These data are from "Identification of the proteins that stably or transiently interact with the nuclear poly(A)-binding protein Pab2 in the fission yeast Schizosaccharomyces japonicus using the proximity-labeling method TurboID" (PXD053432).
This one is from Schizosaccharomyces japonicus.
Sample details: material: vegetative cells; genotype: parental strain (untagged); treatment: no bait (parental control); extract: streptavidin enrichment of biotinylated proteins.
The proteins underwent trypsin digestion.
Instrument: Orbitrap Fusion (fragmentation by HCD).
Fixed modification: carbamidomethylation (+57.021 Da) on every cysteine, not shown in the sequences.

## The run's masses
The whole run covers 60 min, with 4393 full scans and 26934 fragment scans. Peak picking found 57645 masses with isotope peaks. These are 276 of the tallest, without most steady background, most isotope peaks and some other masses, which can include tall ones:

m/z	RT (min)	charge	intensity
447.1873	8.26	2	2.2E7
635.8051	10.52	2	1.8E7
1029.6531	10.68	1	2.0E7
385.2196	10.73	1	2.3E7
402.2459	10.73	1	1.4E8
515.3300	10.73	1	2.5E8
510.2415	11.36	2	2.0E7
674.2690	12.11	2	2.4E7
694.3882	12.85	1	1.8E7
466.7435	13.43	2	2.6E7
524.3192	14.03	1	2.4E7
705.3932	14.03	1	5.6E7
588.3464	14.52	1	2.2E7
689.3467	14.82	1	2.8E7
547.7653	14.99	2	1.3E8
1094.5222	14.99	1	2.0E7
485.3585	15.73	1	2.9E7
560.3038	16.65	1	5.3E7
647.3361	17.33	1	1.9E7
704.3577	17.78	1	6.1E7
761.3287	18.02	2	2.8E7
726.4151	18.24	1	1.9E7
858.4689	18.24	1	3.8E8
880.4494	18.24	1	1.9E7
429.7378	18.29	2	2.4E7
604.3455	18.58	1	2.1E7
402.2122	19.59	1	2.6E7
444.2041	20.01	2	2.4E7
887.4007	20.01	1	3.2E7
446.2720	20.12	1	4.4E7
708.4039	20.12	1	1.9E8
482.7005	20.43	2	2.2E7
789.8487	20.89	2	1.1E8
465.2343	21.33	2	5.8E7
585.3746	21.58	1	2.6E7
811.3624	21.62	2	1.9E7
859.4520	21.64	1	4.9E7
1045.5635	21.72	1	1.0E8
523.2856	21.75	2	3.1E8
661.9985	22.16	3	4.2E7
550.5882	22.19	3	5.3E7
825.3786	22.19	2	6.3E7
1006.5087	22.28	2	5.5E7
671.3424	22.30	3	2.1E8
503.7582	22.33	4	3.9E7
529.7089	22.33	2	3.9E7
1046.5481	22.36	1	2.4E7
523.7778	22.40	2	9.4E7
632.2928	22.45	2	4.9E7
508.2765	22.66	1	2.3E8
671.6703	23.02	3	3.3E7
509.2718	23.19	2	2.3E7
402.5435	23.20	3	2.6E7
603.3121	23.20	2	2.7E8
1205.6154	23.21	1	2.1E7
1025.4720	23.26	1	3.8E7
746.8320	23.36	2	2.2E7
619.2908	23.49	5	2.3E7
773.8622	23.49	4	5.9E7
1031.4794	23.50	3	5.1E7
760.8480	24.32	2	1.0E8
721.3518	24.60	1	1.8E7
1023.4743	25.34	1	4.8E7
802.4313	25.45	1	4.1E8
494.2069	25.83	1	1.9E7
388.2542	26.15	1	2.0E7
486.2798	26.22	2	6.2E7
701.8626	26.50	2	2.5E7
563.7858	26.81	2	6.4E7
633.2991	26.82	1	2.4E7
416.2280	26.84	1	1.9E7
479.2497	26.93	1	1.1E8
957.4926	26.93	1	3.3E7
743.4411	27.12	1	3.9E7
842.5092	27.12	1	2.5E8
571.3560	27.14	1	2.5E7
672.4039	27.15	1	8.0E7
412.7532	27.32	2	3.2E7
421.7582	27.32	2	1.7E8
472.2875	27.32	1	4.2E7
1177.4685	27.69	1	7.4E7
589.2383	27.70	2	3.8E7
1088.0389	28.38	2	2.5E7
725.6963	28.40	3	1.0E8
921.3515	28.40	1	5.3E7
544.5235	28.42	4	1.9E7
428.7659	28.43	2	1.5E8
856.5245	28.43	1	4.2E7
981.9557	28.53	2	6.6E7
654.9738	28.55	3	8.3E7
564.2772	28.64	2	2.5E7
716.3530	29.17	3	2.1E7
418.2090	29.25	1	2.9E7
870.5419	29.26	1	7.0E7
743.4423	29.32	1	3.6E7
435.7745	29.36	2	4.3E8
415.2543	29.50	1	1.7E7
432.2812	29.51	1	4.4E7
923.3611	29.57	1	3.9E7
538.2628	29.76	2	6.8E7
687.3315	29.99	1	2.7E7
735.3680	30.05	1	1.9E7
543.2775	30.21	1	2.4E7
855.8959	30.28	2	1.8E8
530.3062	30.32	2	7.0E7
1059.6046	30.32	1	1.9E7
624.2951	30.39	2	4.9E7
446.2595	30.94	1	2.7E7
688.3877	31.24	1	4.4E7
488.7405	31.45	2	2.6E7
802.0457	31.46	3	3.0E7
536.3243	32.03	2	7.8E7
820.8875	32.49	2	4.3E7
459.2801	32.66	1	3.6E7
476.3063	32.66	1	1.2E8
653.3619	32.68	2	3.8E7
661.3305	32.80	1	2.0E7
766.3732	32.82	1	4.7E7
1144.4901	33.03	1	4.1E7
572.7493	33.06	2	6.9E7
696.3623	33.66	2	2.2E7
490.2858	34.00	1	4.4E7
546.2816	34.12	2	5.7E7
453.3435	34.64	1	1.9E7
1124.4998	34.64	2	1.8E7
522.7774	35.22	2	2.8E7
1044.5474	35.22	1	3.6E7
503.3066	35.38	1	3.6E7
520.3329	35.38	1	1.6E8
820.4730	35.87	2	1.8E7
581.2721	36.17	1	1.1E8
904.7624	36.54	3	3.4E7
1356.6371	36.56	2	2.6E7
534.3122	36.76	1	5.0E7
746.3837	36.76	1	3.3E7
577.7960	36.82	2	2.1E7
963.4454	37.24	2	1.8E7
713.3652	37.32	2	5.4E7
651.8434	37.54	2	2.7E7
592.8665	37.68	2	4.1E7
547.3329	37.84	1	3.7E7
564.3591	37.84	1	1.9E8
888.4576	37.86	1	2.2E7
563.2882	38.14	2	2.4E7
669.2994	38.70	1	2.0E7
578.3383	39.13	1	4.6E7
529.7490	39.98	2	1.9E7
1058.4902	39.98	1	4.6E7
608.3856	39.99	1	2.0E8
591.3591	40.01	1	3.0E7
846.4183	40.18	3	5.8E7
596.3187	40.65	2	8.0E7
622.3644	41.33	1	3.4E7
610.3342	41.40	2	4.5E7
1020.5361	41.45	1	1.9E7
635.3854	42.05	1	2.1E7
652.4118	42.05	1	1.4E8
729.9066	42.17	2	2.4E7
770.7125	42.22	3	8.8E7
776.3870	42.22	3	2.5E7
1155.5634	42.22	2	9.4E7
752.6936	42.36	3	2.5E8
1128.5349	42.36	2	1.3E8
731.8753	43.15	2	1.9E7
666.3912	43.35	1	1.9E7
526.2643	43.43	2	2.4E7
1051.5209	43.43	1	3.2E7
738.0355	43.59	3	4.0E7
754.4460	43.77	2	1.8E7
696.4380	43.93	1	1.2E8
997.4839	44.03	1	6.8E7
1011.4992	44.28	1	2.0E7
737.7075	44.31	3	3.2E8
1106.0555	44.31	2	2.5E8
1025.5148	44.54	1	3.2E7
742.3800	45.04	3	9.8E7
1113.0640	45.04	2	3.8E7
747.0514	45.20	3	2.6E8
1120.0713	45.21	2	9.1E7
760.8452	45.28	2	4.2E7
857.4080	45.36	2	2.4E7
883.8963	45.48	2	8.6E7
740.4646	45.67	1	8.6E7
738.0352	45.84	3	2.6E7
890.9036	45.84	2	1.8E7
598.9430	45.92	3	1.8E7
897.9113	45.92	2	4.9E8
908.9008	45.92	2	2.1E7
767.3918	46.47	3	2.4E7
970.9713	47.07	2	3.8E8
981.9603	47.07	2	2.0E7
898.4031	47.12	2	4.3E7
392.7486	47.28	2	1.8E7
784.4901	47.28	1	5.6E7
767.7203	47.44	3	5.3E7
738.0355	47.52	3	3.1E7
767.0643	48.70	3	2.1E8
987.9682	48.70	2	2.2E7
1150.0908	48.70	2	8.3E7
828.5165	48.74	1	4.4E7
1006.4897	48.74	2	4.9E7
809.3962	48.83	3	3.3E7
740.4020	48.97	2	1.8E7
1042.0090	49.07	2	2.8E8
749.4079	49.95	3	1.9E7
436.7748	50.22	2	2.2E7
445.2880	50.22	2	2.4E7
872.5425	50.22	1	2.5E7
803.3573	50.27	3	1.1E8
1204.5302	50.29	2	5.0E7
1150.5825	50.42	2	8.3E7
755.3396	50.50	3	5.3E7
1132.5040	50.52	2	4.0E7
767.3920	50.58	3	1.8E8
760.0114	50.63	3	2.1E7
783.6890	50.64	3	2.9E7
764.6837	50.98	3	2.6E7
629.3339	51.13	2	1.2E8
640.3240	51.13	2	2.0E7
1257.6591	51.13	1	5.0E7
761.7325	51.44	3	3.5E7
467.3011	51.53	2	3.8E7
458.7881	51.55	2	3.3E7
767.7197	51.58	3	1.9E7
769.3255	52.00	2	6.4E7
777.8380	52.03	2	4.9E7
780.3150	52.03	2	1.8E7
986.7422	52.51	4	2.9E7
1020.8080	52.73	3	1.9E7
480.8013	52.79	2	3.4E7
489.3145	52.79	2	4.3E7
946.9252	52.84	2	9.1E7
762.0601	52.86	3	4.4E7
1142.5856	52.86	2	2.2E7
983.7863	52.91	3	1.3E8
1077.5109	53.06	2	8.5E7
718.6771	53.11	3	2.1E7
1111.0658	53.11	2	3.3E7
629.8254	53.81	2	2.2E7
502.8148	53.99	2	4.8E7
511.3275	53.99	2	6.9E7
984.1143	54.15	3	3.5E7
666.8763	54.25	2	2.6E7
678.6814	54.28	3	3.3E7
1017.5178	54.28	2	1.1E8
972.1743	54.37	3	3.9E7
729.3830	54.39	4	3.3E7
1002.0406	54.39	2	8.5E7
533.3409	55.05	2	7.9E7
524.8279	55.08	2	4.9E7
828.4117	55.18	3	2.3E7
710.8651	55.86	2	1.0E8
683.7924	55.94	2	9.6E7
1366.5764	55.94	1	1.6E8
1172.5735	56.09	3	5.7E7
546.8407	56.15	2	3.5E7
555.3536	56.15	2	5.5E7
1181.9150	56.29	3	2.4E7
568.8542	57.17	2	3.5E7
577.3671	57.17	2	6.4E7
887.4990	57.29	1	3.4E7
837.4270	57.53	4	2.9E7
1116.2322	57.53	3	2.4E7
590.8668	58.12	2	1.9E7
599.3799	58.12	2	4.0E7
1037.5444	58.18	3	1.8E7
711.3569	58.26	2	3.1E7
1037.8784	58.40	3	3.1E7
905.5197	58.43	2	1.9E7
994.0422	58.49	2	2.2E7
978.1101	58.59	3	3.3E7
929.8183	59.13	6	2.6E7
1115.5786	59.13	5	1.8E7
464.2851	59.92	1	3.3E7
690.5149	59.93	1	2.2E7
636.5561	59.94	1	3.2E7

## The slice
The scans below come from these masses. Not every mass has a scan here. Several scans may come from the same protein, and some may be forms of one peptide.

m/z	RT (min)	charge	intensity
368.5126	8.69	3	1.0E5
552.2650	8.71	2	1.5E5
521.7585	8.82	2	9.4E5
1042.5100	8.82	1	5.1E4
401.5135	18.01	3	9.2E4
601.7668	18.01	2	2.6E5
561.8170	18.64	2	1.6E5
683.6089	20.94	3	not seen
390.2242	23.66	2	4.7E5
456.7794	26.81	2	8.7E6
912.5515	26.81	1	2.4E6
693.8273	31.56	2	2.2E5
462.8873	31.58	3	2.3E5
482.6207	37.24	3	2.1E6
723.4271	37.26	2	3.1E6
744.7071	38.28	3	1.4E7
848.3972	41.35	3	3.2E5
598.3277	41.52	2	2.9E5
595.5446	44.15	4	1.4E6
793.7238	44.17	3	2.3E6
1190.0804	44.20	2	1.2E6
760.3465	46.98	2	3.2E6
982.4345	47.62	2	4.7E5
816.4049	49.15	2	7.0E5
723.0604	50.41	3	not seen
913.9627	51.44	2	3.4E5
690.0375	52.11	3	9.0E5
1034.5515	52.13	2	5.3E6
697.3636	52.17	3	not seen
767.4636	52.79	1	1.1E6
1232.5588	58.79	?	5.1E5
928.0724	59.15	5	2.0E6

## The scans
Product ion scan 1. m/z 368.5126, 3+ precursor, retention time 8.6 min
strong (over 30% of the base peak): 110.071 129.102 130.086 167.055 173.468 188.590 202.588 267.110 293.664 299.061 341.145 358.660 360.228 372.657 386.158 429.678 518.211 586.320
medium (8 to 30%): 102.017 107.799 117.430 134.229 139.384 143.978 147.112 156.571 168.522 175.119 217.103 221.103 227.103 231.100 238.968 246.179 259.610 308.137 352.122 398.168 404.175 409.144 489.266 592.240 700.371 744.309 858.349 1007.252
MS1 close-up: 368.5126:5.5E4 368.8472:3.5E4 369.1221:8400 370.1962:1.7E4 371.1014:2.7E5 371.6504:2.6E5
Plausible peptides:
  HEHGGPENVK, probability 0.99
Peak labels:
110.071	imm(H)
129.102	y_1-H2O+
130.086	y_1-NH3+
147.112	y_1+
202.588	b_3++
227.103	int(PE)
231.100	b_4++
246.179	y_2+
259.610	b_5++
267.110	b_2+
293.664	y_5++
308.137	b_6++
341.145	int(PEN)
360.228	y_3+
372.657	b_7++
386.158	b_3-H2O+
398.168	int(GPEN)
404.175	b_3+
429.678	b_8++
489.266	y_4+
518.211	b_5+
586.320	y_5+
700.371	y_7+
744.309	b_7+
858.349	b_8+

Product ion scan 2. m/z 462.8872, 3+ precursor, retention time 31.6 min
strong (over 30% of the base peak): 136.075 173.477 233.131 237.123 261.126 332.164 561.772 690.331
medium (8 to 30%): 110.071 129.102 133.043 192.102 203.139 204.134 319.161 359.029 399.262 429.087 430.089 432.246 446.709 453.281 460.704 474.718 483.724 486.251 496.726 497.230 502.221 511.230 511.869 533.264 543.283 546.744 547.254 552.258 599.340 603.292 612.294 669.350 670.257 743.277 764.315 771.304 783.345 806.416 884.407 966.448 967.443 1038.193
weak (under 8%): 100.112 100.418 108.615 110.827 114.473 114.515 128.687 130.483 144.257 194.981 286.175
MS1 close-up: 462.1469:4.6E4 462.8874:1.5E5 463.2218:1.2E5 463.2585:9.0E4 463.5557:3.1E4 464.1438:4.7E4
Plausible peptides:
  YTGVCHTDLHAL, probability 0.99
Peak labels:
110.071	imm(H)
133.043	imm(C(cam))
136.075	imm(Y)
203.139	y_2+
237.123	a_2+
453.281	y_4+
474.718	y_8-H2O++
483.724	y_8++
533.264	y_9++
561.772	y_10++
603.292	y_11-H2O++
612.294	y_11++
669.350	y_6+
806.416	y_7+
966.448	y_8+
967.443	y_8+ 13C

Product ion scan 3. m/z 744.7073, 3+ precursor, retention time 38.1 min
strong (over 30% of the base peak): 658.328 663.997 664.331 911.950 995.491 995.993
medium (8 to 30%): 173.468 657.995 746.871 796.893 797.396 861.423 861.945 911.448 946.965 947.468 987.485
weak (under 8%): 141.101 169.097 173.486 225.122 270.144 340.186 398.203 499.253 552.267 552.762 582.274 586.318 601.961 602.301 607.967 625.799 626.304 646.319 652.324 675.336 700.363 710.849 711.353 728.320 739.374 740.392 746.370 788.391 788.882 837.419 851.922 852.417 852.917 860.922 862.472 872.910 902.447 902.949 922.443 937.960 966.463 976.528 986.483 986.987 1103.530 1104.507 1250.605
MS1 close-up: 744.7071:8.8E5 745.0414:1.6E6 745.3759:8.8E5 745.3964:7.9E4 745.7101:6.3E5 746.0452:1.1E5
Plausible peptides:
  (ac)-SIPATQTAAVFHEHGGPENVK, probability 0.99
Peak labels:
225.122	b_2-H2O+
270.144	int(PAT)
340.186	b_3+
398.203	int(PATQ)
499.253	int(PATQT)
552.267	y_10++
586.318	y_5+
625.799	y_11++
663.997	y_19+++
675.336	y_12++
700.363	y_7+
710.849	y_13++
711.353	y_13++ 13C
746.370	y_14++
746.871	y_14++ 13C
796.893	y_15++
797.396	y_15++ 13C
837.419	y_8+
851.922	y_16-H2O++
852.417	y_16-NH3++
852.917	y_16-NH3++ 13C
860.922	y_16++
861.423	y_16++ 13C
902.447	y_17-H2O++
902.949	y_17-H2O++ 13C
911.448	y_17++
911.950	y_17++ 13C
937.960	y_18-H2O++
946.965	y_18++
947.468	y_18++ 13C
966.463	y_9+
986.483	y_19-H2O++
986.987	y_19-NH3++
987.485	y_19-NH3++ 13C
995.491	y_19++
995.993	y_19++ 13C
1103.530	y_10+

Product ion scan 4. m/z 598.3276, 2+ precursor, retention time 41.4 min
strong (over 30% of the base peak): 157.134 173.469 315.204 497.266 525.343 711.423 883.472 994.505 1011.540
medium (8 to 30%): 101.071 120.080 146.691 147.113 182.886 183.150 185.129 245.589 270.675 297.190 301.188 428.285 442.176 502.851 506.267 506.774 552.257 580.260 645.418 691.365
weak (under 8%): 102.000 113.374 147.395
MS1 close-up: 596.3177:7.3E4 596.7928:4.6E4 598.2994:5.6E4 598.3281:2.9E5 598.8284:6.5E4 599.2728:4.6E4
Plausible peptides:
  ALQGDWPLPAK, probability 0.99
Peak labels:
101.071	imm(Q)
147.113	y_1+
157.134	a_2+
185.129	b_2+
315.204	y_3+
428.285	y_4+
497.266	y_9-H2O++
506.267	y_9++
525.343	y_5+
711.423	y_6+
883.472	y_8+
994.505	y_9-NH3+
1011.540	y_9+

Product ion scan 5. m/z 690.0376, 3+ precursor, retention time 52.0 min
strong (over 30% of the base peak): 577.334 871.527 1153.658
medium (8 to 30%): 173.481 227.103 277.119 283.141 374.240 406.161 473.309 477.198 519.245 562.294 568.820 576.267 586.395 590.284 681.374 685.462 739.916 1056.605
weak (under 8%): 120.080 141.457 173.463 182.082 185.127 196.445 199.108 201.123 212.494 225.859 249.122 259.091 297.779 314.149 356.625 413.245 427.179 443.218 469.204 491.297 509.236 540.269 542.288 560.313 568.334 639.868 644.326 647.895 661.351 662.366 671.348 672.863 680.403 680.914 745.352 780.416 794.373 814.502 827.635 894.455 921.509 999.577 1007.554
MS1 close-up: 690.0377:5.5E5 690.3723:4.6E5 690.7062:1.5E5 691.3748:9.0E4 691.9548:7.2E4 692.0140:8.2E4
Plausible peptides:
  FEEIAVPEPGQGEVLVNIK, probability 0.99
Peak labels:
120.080	imm(F)
185.127	int(IA)
199.108	int(PE-CO)
227.103	int(PE)
249.122	a_2+
259.091	int(EE)
277.119	b_2+
283.141	int(PGQ)
374.240	y_3+
406.161	b_3+
469.204	int(PGQGE)
473.309	y_4+
509.236	int(PEPGQ)
519.245	b_4+
568.820	y_11-NH3++
577.334	y_11++
586.395	y_5+
590.284	b_5+
681.374	y_13-H2O++
685.462	y_6+
739.916	y_14++
814.502	y_7+
871.527	y_8+
999.577	y_9+
1056.605	y_10+
1153.658	y_11+

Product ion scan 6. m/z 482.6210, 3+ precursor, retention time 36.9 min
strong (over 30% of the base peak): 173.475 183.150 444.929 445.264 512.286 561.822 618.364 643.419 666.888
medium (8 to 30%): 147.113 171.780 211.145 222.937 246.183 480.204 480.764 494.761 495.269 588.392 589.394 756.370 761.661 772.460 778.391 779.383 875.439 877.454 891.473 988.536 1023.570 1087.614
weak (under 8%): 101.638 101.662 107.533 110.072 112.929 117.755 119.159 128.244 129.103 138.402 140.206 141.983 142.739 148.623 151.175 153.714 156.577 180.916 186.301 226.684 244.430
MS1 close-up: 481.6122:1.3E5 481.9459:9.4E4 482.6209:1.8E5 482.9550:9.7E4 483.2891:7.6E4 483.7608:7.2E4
Plausible peptides:
  LPLVGGHEGAGIVVK, probability 0.99
Peak labels:
110.072	imm(H)
129.103	y_1-H2O+
147.113	y_1+
183.150	a_2+
211.145	b_2+
246.183	y_2+
444.929	y_14+++
445.264	y_14+++ 13C
494.761	b_11++
512.286	y_11++
561.822	y_12++
618.364	y_13++
643.419	y_7+
666.888	y_14++
772.460	y_8+
988.536	b_11+
1023.570	y_11+

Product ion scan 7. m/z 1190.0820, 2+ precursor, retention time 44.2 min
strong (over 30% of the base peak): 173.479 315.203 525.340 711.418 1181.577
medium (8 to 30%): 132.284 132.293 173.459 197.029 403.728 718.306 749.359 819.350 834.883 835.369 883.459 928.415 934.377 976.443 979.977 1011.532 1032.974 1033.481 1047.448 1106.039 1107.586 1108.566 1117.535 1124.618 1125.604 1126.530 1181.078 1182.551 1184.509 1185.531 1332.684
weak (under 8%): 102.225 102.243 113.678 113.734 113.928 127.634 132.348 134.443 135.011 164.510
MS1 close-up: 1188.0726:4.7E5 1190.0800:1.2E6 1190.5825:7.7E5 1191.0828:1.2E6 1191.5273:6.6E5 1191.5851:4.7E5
Against scan 4, the neutral mass is about 1183.51 Da heavier. The peaks in common include scan 4's y_3+, y_5+, y_6+, y_8+ and y_9+.
Plausible peptides:
  YTGVCHTDLHALQGDWPLPAK, probability 0.99
Peak labels:
315.203	y_3+
525.340	y_5+
711.418	y_6+
718.306	b_6+
819.350	b_7+
834.883	b_15++
883.459	y_8+
934.377	b_8+
976.443	b_17++
979.977	y_17++
1011.532	y_9+
1032.974	b_18++
1033.481	b_18++ 13C
1047.448	b_9+
1107.586	y_10-NH3+
1108.566	y_20++
1124.618	y_10+
1181.078	parent-H2O++
1181.577	parent-NH3++
1184.509	b_10+
1332.684	y_12+

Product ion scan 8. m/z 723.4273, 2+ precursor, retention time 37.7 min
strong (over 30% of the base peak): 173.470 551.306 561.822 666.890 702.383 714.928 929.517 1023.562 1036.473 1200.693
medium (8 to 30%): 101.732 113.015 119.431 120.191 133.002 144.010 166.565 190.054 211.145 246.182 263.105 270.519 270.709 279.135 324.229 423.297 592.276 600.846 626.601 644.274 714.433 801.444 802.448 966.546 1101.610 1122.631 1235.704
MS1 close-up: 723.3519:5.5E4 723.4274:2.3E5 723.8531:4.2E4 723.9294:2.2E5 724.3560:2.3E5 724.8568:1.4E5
The same neutral mass as scan 6, in a different charge state. Recurring here: scan 6's b_2+, y_2+, y_11+, y_12++ and y_14++.
Plausible peptides:
  LPLVGGHEGAGIVVK, probability 0.99
Peak labels:
211.145	b_2+
246.182	y_2+
324.229	b_3+
423.297	b_4+
551.306	b_12++
561.822	y_12++
600.846	b_13++
666.890	y_14++
714.433	parent-H2O++
714.928	parent-NH3++
966.546	y_10+
1023.562	y_11+
1101.610	b_12+
1122.631	y_12+
1200.693	b_13+
1235.704	y_13+

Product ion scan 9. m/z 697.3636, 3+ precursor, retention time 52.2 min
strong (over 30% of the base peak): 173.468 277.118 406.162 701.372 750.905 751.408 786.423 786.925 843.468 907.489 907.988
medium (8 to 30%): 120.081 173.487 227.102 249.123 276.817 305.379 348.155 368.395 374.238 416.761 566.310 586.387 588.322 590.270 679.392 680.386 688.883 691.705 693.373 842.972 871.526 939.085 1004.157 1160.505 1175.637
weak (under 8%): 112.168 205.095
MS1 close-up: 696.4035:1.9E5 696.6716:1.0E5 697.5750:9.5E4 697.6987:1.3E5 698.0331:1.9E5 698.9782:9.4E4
Plausible peptides:
  FEEIAVPEPGQGEVLVNIK with a sodium ion in place of a proton (+21.982 Da) (unlocalised), probability 0.40
Peak labels:
120.081	imm(F)
227.102	int(PE)
249.123	a_2+
277.118	b_2+
374.238	y_3+
406.162	b_3+
586.387	y_5+
588.322	y_11++
701.372	y_13++
750.905	y_14++
751.408	y_14++ 13C
786.423	y_15++
786.925	y_15++ 13C
842.972	y_16++
843.468	y_16++ 13C
907.489	y_17++
907.988	y_17++ 13C
1175.637	y_11+

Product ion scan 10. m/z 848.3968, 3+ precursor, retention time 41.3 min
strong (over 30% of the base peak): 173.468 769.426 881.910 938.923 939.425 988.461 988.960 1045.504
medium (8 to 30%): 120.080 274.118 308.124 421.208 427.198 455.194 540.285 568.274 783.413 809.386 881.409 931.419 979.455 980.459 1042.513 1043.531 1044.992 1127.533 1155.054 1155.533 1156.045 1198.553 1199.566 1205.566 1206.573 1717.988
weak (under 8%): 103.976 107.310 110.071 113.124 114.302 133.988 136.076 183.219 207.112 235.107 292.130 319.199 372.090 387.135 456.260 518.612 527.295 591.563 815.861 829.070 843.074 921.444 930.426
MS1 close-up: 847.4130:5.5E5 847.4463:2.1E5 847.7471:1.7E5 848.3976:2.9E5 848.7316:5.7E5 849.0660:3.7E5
Plausible peptides:
  FSGYLVDGSFQHYCVANAAHATK, probability 0.99
Peak labels:
110.071	imm(H)
120.080	imm(F)
136.076	imm(Y)
207.112	a_2+
235.107	b_2+
274.118	b_3-H2O+
292.130	b_3+
308.124	int(SGY)
319.199	y_3+
421.208	int(SGYL)
427.198	a_4+
455.194	b_4+
456.260	y_4+
527.295	y_5+
540.285	a_5+
568.274	b_5+
783.413	y_8+
809.386	y_14++
881.409	y_16++
881.910	y_16++ 13C
930.426	y_17-NH3++
938.923	y_17++
939.425	y_17++ 13C
979.455	y_18-H2O++
988.461	y_18++
1042.513	y_10+
1044.992	y_19++
1155.054	y_21++
1198.553	y_22++
1205.566	y_11+
1206.573	y_11+ 13C

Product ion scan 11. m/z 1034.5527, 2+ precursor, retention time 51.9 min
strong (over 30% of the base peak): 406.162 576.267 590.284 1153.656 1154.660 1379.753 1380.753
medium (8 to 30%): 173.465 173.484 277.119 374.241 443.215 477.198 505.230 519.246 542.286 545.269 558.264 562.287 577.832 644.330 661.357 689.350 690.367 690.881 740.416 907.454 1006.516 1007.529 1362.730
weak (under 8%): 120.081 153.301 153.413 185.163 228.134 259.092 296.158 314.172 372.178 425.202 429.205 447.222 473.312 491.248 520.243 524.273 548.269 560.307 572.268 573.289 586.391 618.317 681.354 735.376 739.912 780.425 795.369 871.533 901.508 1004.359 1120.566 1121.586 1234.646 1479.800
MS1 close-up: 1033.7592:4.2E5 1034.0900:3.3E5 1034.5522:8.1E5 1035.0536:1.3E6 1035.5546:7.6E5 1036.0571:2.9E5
Same neutral mass as scan 5, at another charge and at about the same time. The peaks in common include that scan's b_4+, b_5+, y_3+, y_4+, y_5+, y_8+, y_11+ and y_14++.
Plausible peptides:
  FEEIAVPEPGQGEVLVNIK, probability 0.99
Peak labels:
120.081	imm(F)
277.119	b_2+
314.172	int(EIA)
372.178	int(EEI)
374.241	y_3+
406.162	b_3+
443.215	int(EEIA)
473.312	y_4+
491.248	a_4+
519.246	b_4+
562.287	a_5+
572.268	b_5-H2O+
586.391	y_5+
590.284	b_5+
661.357	a_6+
689.350	b_6+
739.912	y_14++
871.533	y_8+
1153.656	y_11+
1362.730	y_13-NH3+
1379.753	y_13+
1380.753	y_13+ 13C

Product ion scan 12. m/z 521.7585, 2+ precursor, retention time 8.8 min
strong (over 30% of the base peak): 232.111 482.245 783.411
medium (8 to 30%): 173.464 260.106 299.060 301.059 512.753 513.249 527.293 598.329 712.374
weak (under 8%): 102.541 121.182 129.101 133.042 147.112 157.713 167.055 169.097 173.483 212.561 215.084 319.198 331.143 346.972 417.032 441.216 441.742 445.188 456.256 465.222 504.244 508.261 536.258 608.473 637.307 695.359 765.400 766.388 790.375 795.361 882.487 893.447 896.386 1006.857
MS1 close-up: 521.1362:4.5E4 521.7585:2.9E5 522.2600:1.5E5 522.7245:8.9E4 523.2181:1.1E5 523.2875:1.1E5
Relative to scan 10, the neutral mass is about 1500.67 Da lighter. Recurring here: scan 10's y_3+, y_4+, y_5+ and y_8+.
Plausible peptides:
  CVANAAHATK, probability 0.99
Peak labels:
129.101	y_1-H2O+
133.042	a_1+
147.112	y_1+
232.111	a_2+
260.106	b_2+
319.198	y_3+
331.143	b_3+
441.742	y_9++
445.188	b_4+
456.256	y_4+
512.753	parent-H2O++
513.249	parent-NH3++
527.293	y_5+
598.329	y_6+
712.374	y_7+
765.400	y_8-H2O+
766.388	y_8-NH3+
783.411	y_8+
795.361	b_8+
882.487	y_9+

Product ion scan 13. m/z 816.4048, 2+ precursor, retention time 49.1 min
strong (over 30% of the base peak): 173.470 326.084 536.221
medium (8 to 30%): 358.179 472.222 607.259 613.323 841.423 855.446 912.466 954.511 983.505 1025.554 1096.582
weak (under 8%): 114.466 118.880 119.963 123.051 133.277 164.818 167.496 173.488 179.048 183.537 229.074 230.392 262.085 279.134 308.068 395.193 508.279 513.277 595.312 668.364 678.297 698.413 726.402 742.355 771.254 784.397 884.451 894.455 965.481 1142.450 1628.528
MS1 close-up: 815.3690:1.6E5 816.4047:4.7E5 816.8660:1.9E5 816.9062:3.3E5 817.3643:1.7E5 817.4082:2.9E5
Plausible peptides:
  IPESVSLEVAAPIM(ox)C, probability 0.99
Peak labels:
179.048	y_1+
262.085	y_2-CH4SO+
326.084	y_2+
358.179	int(PIM(ox))
472.222	y_4-CH4SO+
508.279	b_5-H2O+
536.221	y_4+
595.312	b_6-H2O+
607.259	y_5+
613.323	b_6+
678.297	y_6+
698.413	a_7+
726.402	b_7+
855.446	b_8+
954.511	b_9+
1025.554	b_10+
1096.582	b_11+

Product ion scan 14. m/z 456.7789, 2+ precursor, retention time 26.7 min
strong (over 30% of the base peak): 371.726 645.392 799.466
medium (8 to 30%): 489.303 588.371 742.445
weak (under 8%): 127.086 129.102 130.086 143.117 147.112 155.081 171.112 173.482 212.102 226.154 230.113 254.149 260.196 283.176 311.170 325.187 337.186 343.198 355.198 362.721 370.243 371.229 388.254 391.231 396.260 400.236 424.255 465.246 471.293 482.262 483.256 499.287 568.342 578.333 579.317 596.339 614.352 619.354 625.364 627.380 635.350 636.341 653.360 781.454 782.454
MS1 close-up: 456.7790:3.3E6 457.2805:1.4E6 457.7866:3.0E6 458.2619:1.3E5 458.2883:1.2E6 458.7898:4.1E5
Plausible peptides:
  LGPGVTQLK, probability 0.99
Peak labels:
127.086	int(GP-CO)
129.102	y_1-H2O+
130.086	y_1-NH3+
143.117	a_2+
147.112	y_1+
155.081	int(GP)
171.112	b_2+
212.102	int(GPG)
230.113	int(TQ)
254.149	int(PGV)
260.196	y_2+
311.170	int(GPGV)
325.187	b_4+
343.198	int(TQL)
355.198	int(PGVT)
362.721	y_7-H2O++
370.243	y_3-H2O+
371.229	y_3-NH3+
371.726	y_7++
388.254	y_3+
391.231	y_8-H2O++
396.260	a_5+
400.236	y_8++
424.255	b_5+
471.293	y_4-H2O+
483.256	int(PGVTQ)
489.303	y_4+
588.371	y_5+
596.339	int(PGVTQL)
625.364	a_7+
627.380	y_6-H2O+
635.350	b_7-H2O+
645.392	y_6+
653.360	b_7+
742.445	y_7+
781.454	y_8-H2O+
782.454	y_8-H2O+ 13C
799.466	y_8+

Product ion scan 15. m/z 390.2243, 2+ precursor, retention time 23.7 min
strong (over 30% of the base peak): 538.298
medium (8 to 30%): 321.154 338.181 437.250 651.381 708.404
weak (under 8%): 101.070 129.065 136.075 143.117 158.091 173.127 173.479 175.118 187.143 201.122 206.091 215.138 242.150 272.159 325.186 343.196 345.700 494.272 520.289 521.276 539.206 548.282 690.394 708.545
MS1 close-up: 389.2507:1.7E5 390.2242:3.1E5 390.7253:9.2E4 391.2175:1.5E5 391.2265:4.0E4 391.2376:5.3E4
Plausible peptides:
  AGITVYR, probability 0.99
Peak labels:
101.070	a_2+
129.065	b_2+
136.075	imm(Y)
158.091	y_1-NH3+
173.127	int(TV-CO)
175.118	y_1+
187.143	int(IT-CO)
201.122	int(TV)
215.138	int(IT)
242.150	b_3+
272.159	int(GIT)
321.154	y_2-NH3+
325.186	b_4-H2O+
338.181	y_2+
343.196	b_4+
345.700	y_6-H2O++
437.250	y_3+
520.289	y_4-H2O+
521.276	y_4-NH3+
538.298	y_4+
651.381	y_5+
690.394	y_6-H2O+
708.404	y_6+

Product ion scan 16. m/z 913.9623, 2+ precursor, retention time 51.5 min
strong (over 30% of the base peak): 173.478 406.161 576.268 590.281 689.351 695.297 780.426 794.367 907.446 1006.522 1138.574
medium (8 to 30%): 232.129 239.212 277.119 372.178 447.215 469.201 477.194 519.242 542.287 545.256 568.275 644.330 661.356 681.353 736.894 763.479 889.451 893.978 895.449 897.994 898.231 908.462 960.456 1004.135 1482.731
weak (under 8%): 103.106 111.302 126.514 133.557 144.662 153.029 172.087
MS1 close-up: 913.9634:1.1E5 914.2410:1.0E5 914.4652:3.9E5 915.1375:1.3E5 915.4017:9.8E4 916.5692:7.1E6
Compared with scan 11, this peptide measures about 241.18 Da lighter. Shared peaks include that scan's b_2+, b_3+, b_4+, b_5+ and b_6+. Shifted by that mass: that scan's y_4+ to 232.129 (y_2+ here), y_13+ to 1138.574 (y_11+ here).
Plausible peptides:
  FEEIAVPEPGQGEVLVN, probability 0.90
Peak labels:
232.129	y_2+
277.119	b_2+
372.178	int(EEI)
406.161	b_3+
469.201	int(PGQGE)
519.242	b_4+
568.275	int(PGQGEV)
590.281	b_5+
661.356	a_6+
689.351	b_6+
895.449	y_9-NH3+
1138.574	y_11+

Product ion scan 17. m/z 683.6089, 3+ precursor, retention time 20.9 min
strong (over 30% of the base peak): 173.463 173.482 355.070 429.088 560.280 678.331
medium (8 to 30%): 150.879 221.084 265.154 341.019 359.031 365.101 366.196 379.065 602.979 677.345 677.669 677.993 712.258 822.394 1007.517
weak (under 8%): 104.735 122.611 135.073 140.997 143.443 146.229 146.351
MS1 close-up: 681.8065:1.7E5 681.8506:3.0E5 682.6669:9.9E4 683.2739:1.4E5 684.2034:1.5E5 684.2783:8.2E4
Plausible peptides: unidentified

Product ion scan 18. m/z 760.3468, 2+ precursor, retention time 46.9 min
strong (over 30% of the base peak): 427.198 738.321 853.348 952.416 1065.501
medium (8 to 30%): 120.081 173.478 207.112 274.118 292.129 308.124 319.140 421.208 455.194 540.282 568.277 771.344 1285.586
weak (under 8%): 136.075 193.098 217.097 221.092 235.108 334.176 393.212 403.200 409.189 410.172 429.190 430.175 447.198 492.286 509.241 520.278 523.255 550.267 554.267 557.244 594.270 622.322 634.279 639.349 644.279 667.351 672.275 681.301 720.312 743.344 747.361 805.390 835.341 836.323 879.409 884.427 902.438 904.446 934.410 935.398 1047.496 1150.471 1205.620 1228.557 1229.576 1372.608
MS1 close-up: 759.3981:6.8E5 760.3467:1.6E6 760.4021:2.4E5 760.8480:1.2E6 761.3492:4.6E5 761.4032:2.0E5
Compared with scan 10, this peptide measures about 1023.49 Da lighter. The peaks in common include that scan's b_2+, b_3+, b_4+ and b_5+.
Plausible peptides:
  FSGYLVDGSFQHY, probability 0.99
Peak labels:
120.081	imm(F)
136.075	imm(Y)
193.098	int(GY-CO)
207.112	a_2+
217.097	b_2-H2O+
221.092	int(GY)
235.108	b_2+
274.118	b_3-H2O+
292.129	b_3+
308.124	int(SGY)
319.140	y_2+
334.176	int(GYL)
421.208	int(SGYL)
427.198	a_4+
429.190	y_3-H2O+
430.175	y_3-NH3+
447.198	y_3+
455.194	b_4+
540.282	a_5+
550.267	b_5-H2O+
568.277	b_5+
594.270	y_4+
639.349	a_6+
667.351	b_6+
681.301	y_5+
720.312	y_6-H2O+
738.321	y_6+
835.341	y_7-H2O+
836.323	y_7-NH3+
853.348	y_7+
934.410	y_8-H2O+
935.398	y_8-NH3+
952.416	y_8+
1047.496	y_9-H2O+
1065.501	y_9+
1228.557	y_10+
1285.586	y_11+
1372.608	y_12+

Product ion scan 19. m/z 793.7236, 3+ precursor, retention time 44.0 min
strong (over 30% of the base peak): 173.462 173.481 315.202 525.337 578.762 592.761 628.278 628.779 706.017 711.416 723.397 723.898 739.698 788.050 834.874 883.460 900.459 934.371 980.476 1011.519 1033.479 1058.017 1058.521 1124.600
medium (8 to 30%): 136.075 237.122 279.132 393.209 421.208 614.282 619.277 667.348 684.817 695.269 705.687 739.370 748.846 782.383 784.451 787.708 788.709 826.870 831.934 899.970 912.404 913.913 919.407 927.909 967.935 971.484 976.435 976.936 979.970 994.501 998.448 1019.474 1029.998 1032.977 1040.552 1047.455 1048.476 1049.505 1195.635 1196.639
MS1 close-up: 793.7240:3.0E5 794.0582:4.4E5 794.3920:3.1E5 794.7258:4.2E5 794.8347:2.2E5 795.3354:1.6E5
Same neutral mass as scan 7, at another charge and at about the same time. Shared peaks include scan 7's b_18++, y_3+, y_5+, y_6+, y_8+, y_9+, y_10+ and y_17++.
Plausible peptides:
  YTGVCHTDLHALQGDWPLPAK, probability 0.99
Peak labels:
136.075	imm(Y)
237.122	a_2+
315.202	y_3+
393.209	a_4+
421.208	b_4+
525.337	y_5+
592.761	b_10++
619.277	b_11-H2O++
628.278	b_11++
628.779	b_11++ 13C
684.817	b_12++
705.687	y_19+++
711.416	y_6+
723.397	y_13++
723.898	y_13++ 13C
739.370	y_20+++
739.698	y_20+++ 13C
748.846	b_13++
787.708	parent-H2O+++
788.050	parent-NH3+++
834.874	b_15++
883.460	y_8+
899.970	y_16++
919.407	b_16-NH3++
927.909	b_16++
934.371	b_8+
967.935	b_17-NH3++
976.435	b_17++
979.970	y_17++
994.501	y_9-NH3+
1011.519	y_9+
1032.977	b_18++
1033.479	b_18++ 13C
1047.455	b_9+
1049.505	y_19-NH3++
1058.017	y_19++
1058.521	y_19++ 13C
1124.600	y_10+
1195.635	y_11+
1196.639	y_11+ 13C

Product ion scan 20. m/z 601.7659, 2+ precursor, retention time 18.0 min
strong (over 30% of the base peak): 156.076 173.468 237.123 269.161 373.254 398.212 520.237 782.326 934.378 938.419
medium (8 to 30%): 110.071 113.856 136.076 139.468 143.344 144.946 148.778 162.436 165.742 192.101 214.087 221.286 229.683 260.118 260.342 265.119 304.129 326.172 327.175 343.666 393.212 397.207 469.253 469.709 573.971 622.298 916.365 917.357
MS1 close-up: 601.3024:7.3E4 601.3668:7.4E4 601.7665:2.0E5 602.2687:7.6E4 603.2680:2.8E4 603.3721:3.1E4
Compared with scan 2, this peptide measures about 184.12 Da lighter. Moved by the same mass, divided by the ion's charge: scan 2's y_4+ to 269.161 (y_2+ here), y_7+ to 622.298 (y_5+ here), y_8+ to 782.326 (y_6+ here), y_10++ to 469.709 (y_8++ here), y_11++ to 520.237 (y_9++ here).
Plausible peptides:
  YTGVCHTDLH, probability 0.99
Peak labels:
110.071	imm(H)
136.076	imm(Y)
156.076	y_1+
237.123	a_2+
265.119	b_2+
269.161	y_2+
304.129	b_3-H2O+
469.709	y_8++
520.237	y_9++
622.298	y_5+
782.326	y_6+
916.365	b_8-H2O+
934.378	b_8+
938.419	y_8+

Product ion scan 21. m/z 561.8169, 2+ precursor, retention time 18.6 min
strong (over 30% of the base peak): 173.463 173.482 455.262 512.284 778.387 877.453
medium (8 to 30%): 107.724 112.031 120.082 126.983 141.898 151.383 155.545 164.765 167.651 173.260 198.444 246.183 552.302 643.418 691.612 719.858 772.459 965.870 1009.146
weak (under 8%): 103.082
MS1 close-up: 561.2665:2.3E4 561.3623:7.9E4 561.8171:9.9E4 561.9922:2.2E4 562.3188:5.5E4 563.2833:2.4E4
Relative to scan 8, the neutral mass is about 323.22 Da lighter. The peaks in common include that scan's y_2+. Moved by the same mass: scan 8's b_12+ to 778.387 (b_9+ here), b_13+ to 877.453 (b_10+ here).
Plausible peptides:
  VGGHEGAGIVVK, probability 0.99
Peak labels:
246.183	y_2+
455.262	y_9++
512.284	y_11++
643.418	y_7+
772.459	y_8+
778.387	b_9+
877.453	b_10+

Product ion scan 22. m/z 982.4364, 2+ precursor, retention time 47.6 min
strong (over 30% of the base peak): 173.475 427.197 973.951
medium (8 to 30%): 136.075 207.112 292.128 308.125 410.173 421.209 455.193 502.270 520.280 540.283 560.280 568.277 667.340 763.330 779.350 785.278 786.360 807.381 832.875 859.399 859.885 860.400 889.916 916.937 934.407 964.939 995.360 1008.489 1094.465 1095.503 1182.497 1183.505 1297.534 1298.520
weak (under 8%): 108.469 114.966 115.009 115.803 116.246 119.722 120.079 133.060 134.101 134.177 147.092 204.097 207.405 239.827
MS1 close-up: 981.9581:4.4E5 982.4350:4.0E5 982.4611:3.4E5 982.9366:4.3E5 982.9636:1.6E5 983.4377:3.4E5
Relative to scan 18, the neutral mass is about 444.18 Da heavier. Recurring here: that scan's b_3+, b_4+, b_5+ and b_6+. Moved by the same mass: scan 18's y_2+ to 763.330 (y_6+ here), y_6+ to 1182.497 (y_10+ here), y_7+ to 1297.534 (y_11+ here).
Plausible peptides:
  FSGYLVDGSFQHYCVAN, probability 0.99
Peak labels:
120.079	imm(F)
133.060	y_1+
136.075	imm(Y)
204.097	y_2+
207.112	a_2+
292.128	b_3+
427.197	a_4+
455.193	b_4+
540.283	a_5+
568.277	b_5+
667.340	b_6+
763.330	y_6+
1182.497	y_10+
1297.534	y_11+

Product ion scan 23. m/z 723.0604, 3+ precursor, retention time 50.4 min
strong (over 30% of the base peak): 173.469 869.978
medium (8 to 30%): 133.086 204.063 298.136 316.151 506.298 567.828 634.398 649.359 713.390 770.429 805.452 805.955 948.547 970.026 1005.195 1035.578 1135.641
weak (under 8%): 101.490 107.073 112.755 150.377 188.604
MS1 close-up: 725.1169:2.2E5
Plausible peptides:
  LDSIEALQYVSSGAVKPVYK, probability 0.99
Peak labels:
298.136	b_3-H2O+
316.151	b_3+
506.298	y_4+
567.828	y_11++
634.398	y_5+
649.359	y_12++
713.390	y_13++
805.452	y_15++
805.955	y_15++ 13C
869.978	y_16++
948.547	y_9+
970.026	y_18++
1035.578	y_10+

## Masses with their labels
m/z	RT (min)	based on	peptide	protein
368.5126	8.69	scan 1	HEHGGPENVK	alcohol dehydrogenase (B6K422)
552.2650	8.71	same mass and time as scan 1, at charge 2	HEHGGPENVK	alcohol dehydrogenase (B6K422)
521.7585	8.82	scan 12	CVANAAHATK	alcohol dehydrogenase (B6K422)
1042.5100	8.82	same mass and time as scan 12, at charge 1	CVANAAHATK	alcohol dehydrogenase (B6K422)
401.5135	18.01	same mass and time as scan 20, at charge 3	YTGVCHTDLH	alcohol dehydrogenase (B6K422)
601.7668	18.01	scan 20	YTGVCHTDLH	alcohol dehydrogenase (B6K422)
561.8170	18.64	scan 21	VGGHEGAGIVVK	alcohol dehydrogenase (B6K422)
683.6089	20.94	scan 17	unlabelled	-
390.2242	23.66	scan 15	AGITVYR	alcohol dehydrogenase (B6K422)
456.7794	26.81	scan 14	LGPGVTQLK	alcohol dehydrogenase (B6K422)
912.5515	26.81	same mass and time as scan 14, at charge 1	LGPGVTQLK	alcohol dehydrogenase (B6K422)
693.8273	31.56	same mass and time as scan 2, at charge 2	YTGVCHTDLHAL	alcohol dehydrogenase (B6K422)
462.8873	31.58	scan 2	YTGVCHTDLHAL	alcohol dehydrogenase (B6K422)
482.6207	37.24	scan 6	LPLVGGHEGAGIVVK	alcohol dehydrogenase (B6K422)
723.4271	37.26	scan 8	LPLVGGHEGAGIVVK	alcohol dehydrogenase (B6K422)
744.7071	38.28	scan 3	(ac)-SIPATQTAAVFHEHGGPENVK	alcohol dehydrogenase (B6K422)
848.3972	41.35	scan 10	FSGYLVDGSFQHYCVANAAHATK	alcohol dehydrogenase (B6K422)
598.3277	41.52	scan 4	ALQGDWPLPAK	alcohol dehydrogenase (B6K422)
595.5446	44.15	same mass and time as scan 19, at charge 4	YTGVCHTDLHALQGDWPLPAK	alcohol dehydrogenase (B6K422)
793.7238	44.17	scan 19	YTGVCHTDLHALQGDWPLPAK	alcohol dehydrogenase (B6K422)
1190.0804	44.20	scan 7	YTGVCHTDLHALQGDWPLPAK	alcohol dehydrogenase (B6K422)
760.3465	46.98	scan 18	FSGYLVDGSFQHY	alcohol dehydrogenase (B6K422)
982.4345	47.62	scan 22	FSGYLVDGSFQHYCVAN	alcohol dehydrogenase (B6K422)
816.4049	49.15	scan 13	IPESVSLEVAAPIM(ox)C	alcohol dehydrogenase (B6K422)
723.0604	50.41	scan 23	LDSIEALQYVSSGAVKPVYK	a variant or close relative of alcohol dehydrogenase (B6K422)
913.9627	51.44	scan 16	FEEIAVPEPGQGEVLVN	alcohol dehydrogenase (B6K422)
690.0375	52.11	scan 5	FEEIAVPEPGQGEVLVNIK	alcohol dehydrogenase (B6K422)
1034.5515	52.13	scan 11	FEEIAVPEPGQGEVLVNIK	alcohol dehydrogenase (B6K422)
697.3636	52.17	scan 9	FEEIAVPEPGQGEVLVNIK plus a sodium ion in place of a proton (+21.982 Da), site not determined (only a guess)	alcohol dehydrogenase (B6K422), if the peptide is right
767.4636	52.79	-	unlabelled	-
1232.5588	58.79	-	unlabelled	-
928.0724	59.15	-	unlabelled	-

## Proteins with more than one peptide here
- Scans 1, 2, 3, 4, 5, 6, 7, 8, 10, 11, 12, 13, 14, 15, 16, 18, 19, 20, 21, 22 and 23: 18 peptides of alcohol dehydrogenase (SJAG_01414, B6K422) or of its close relatives. Scan 9 may belong here too.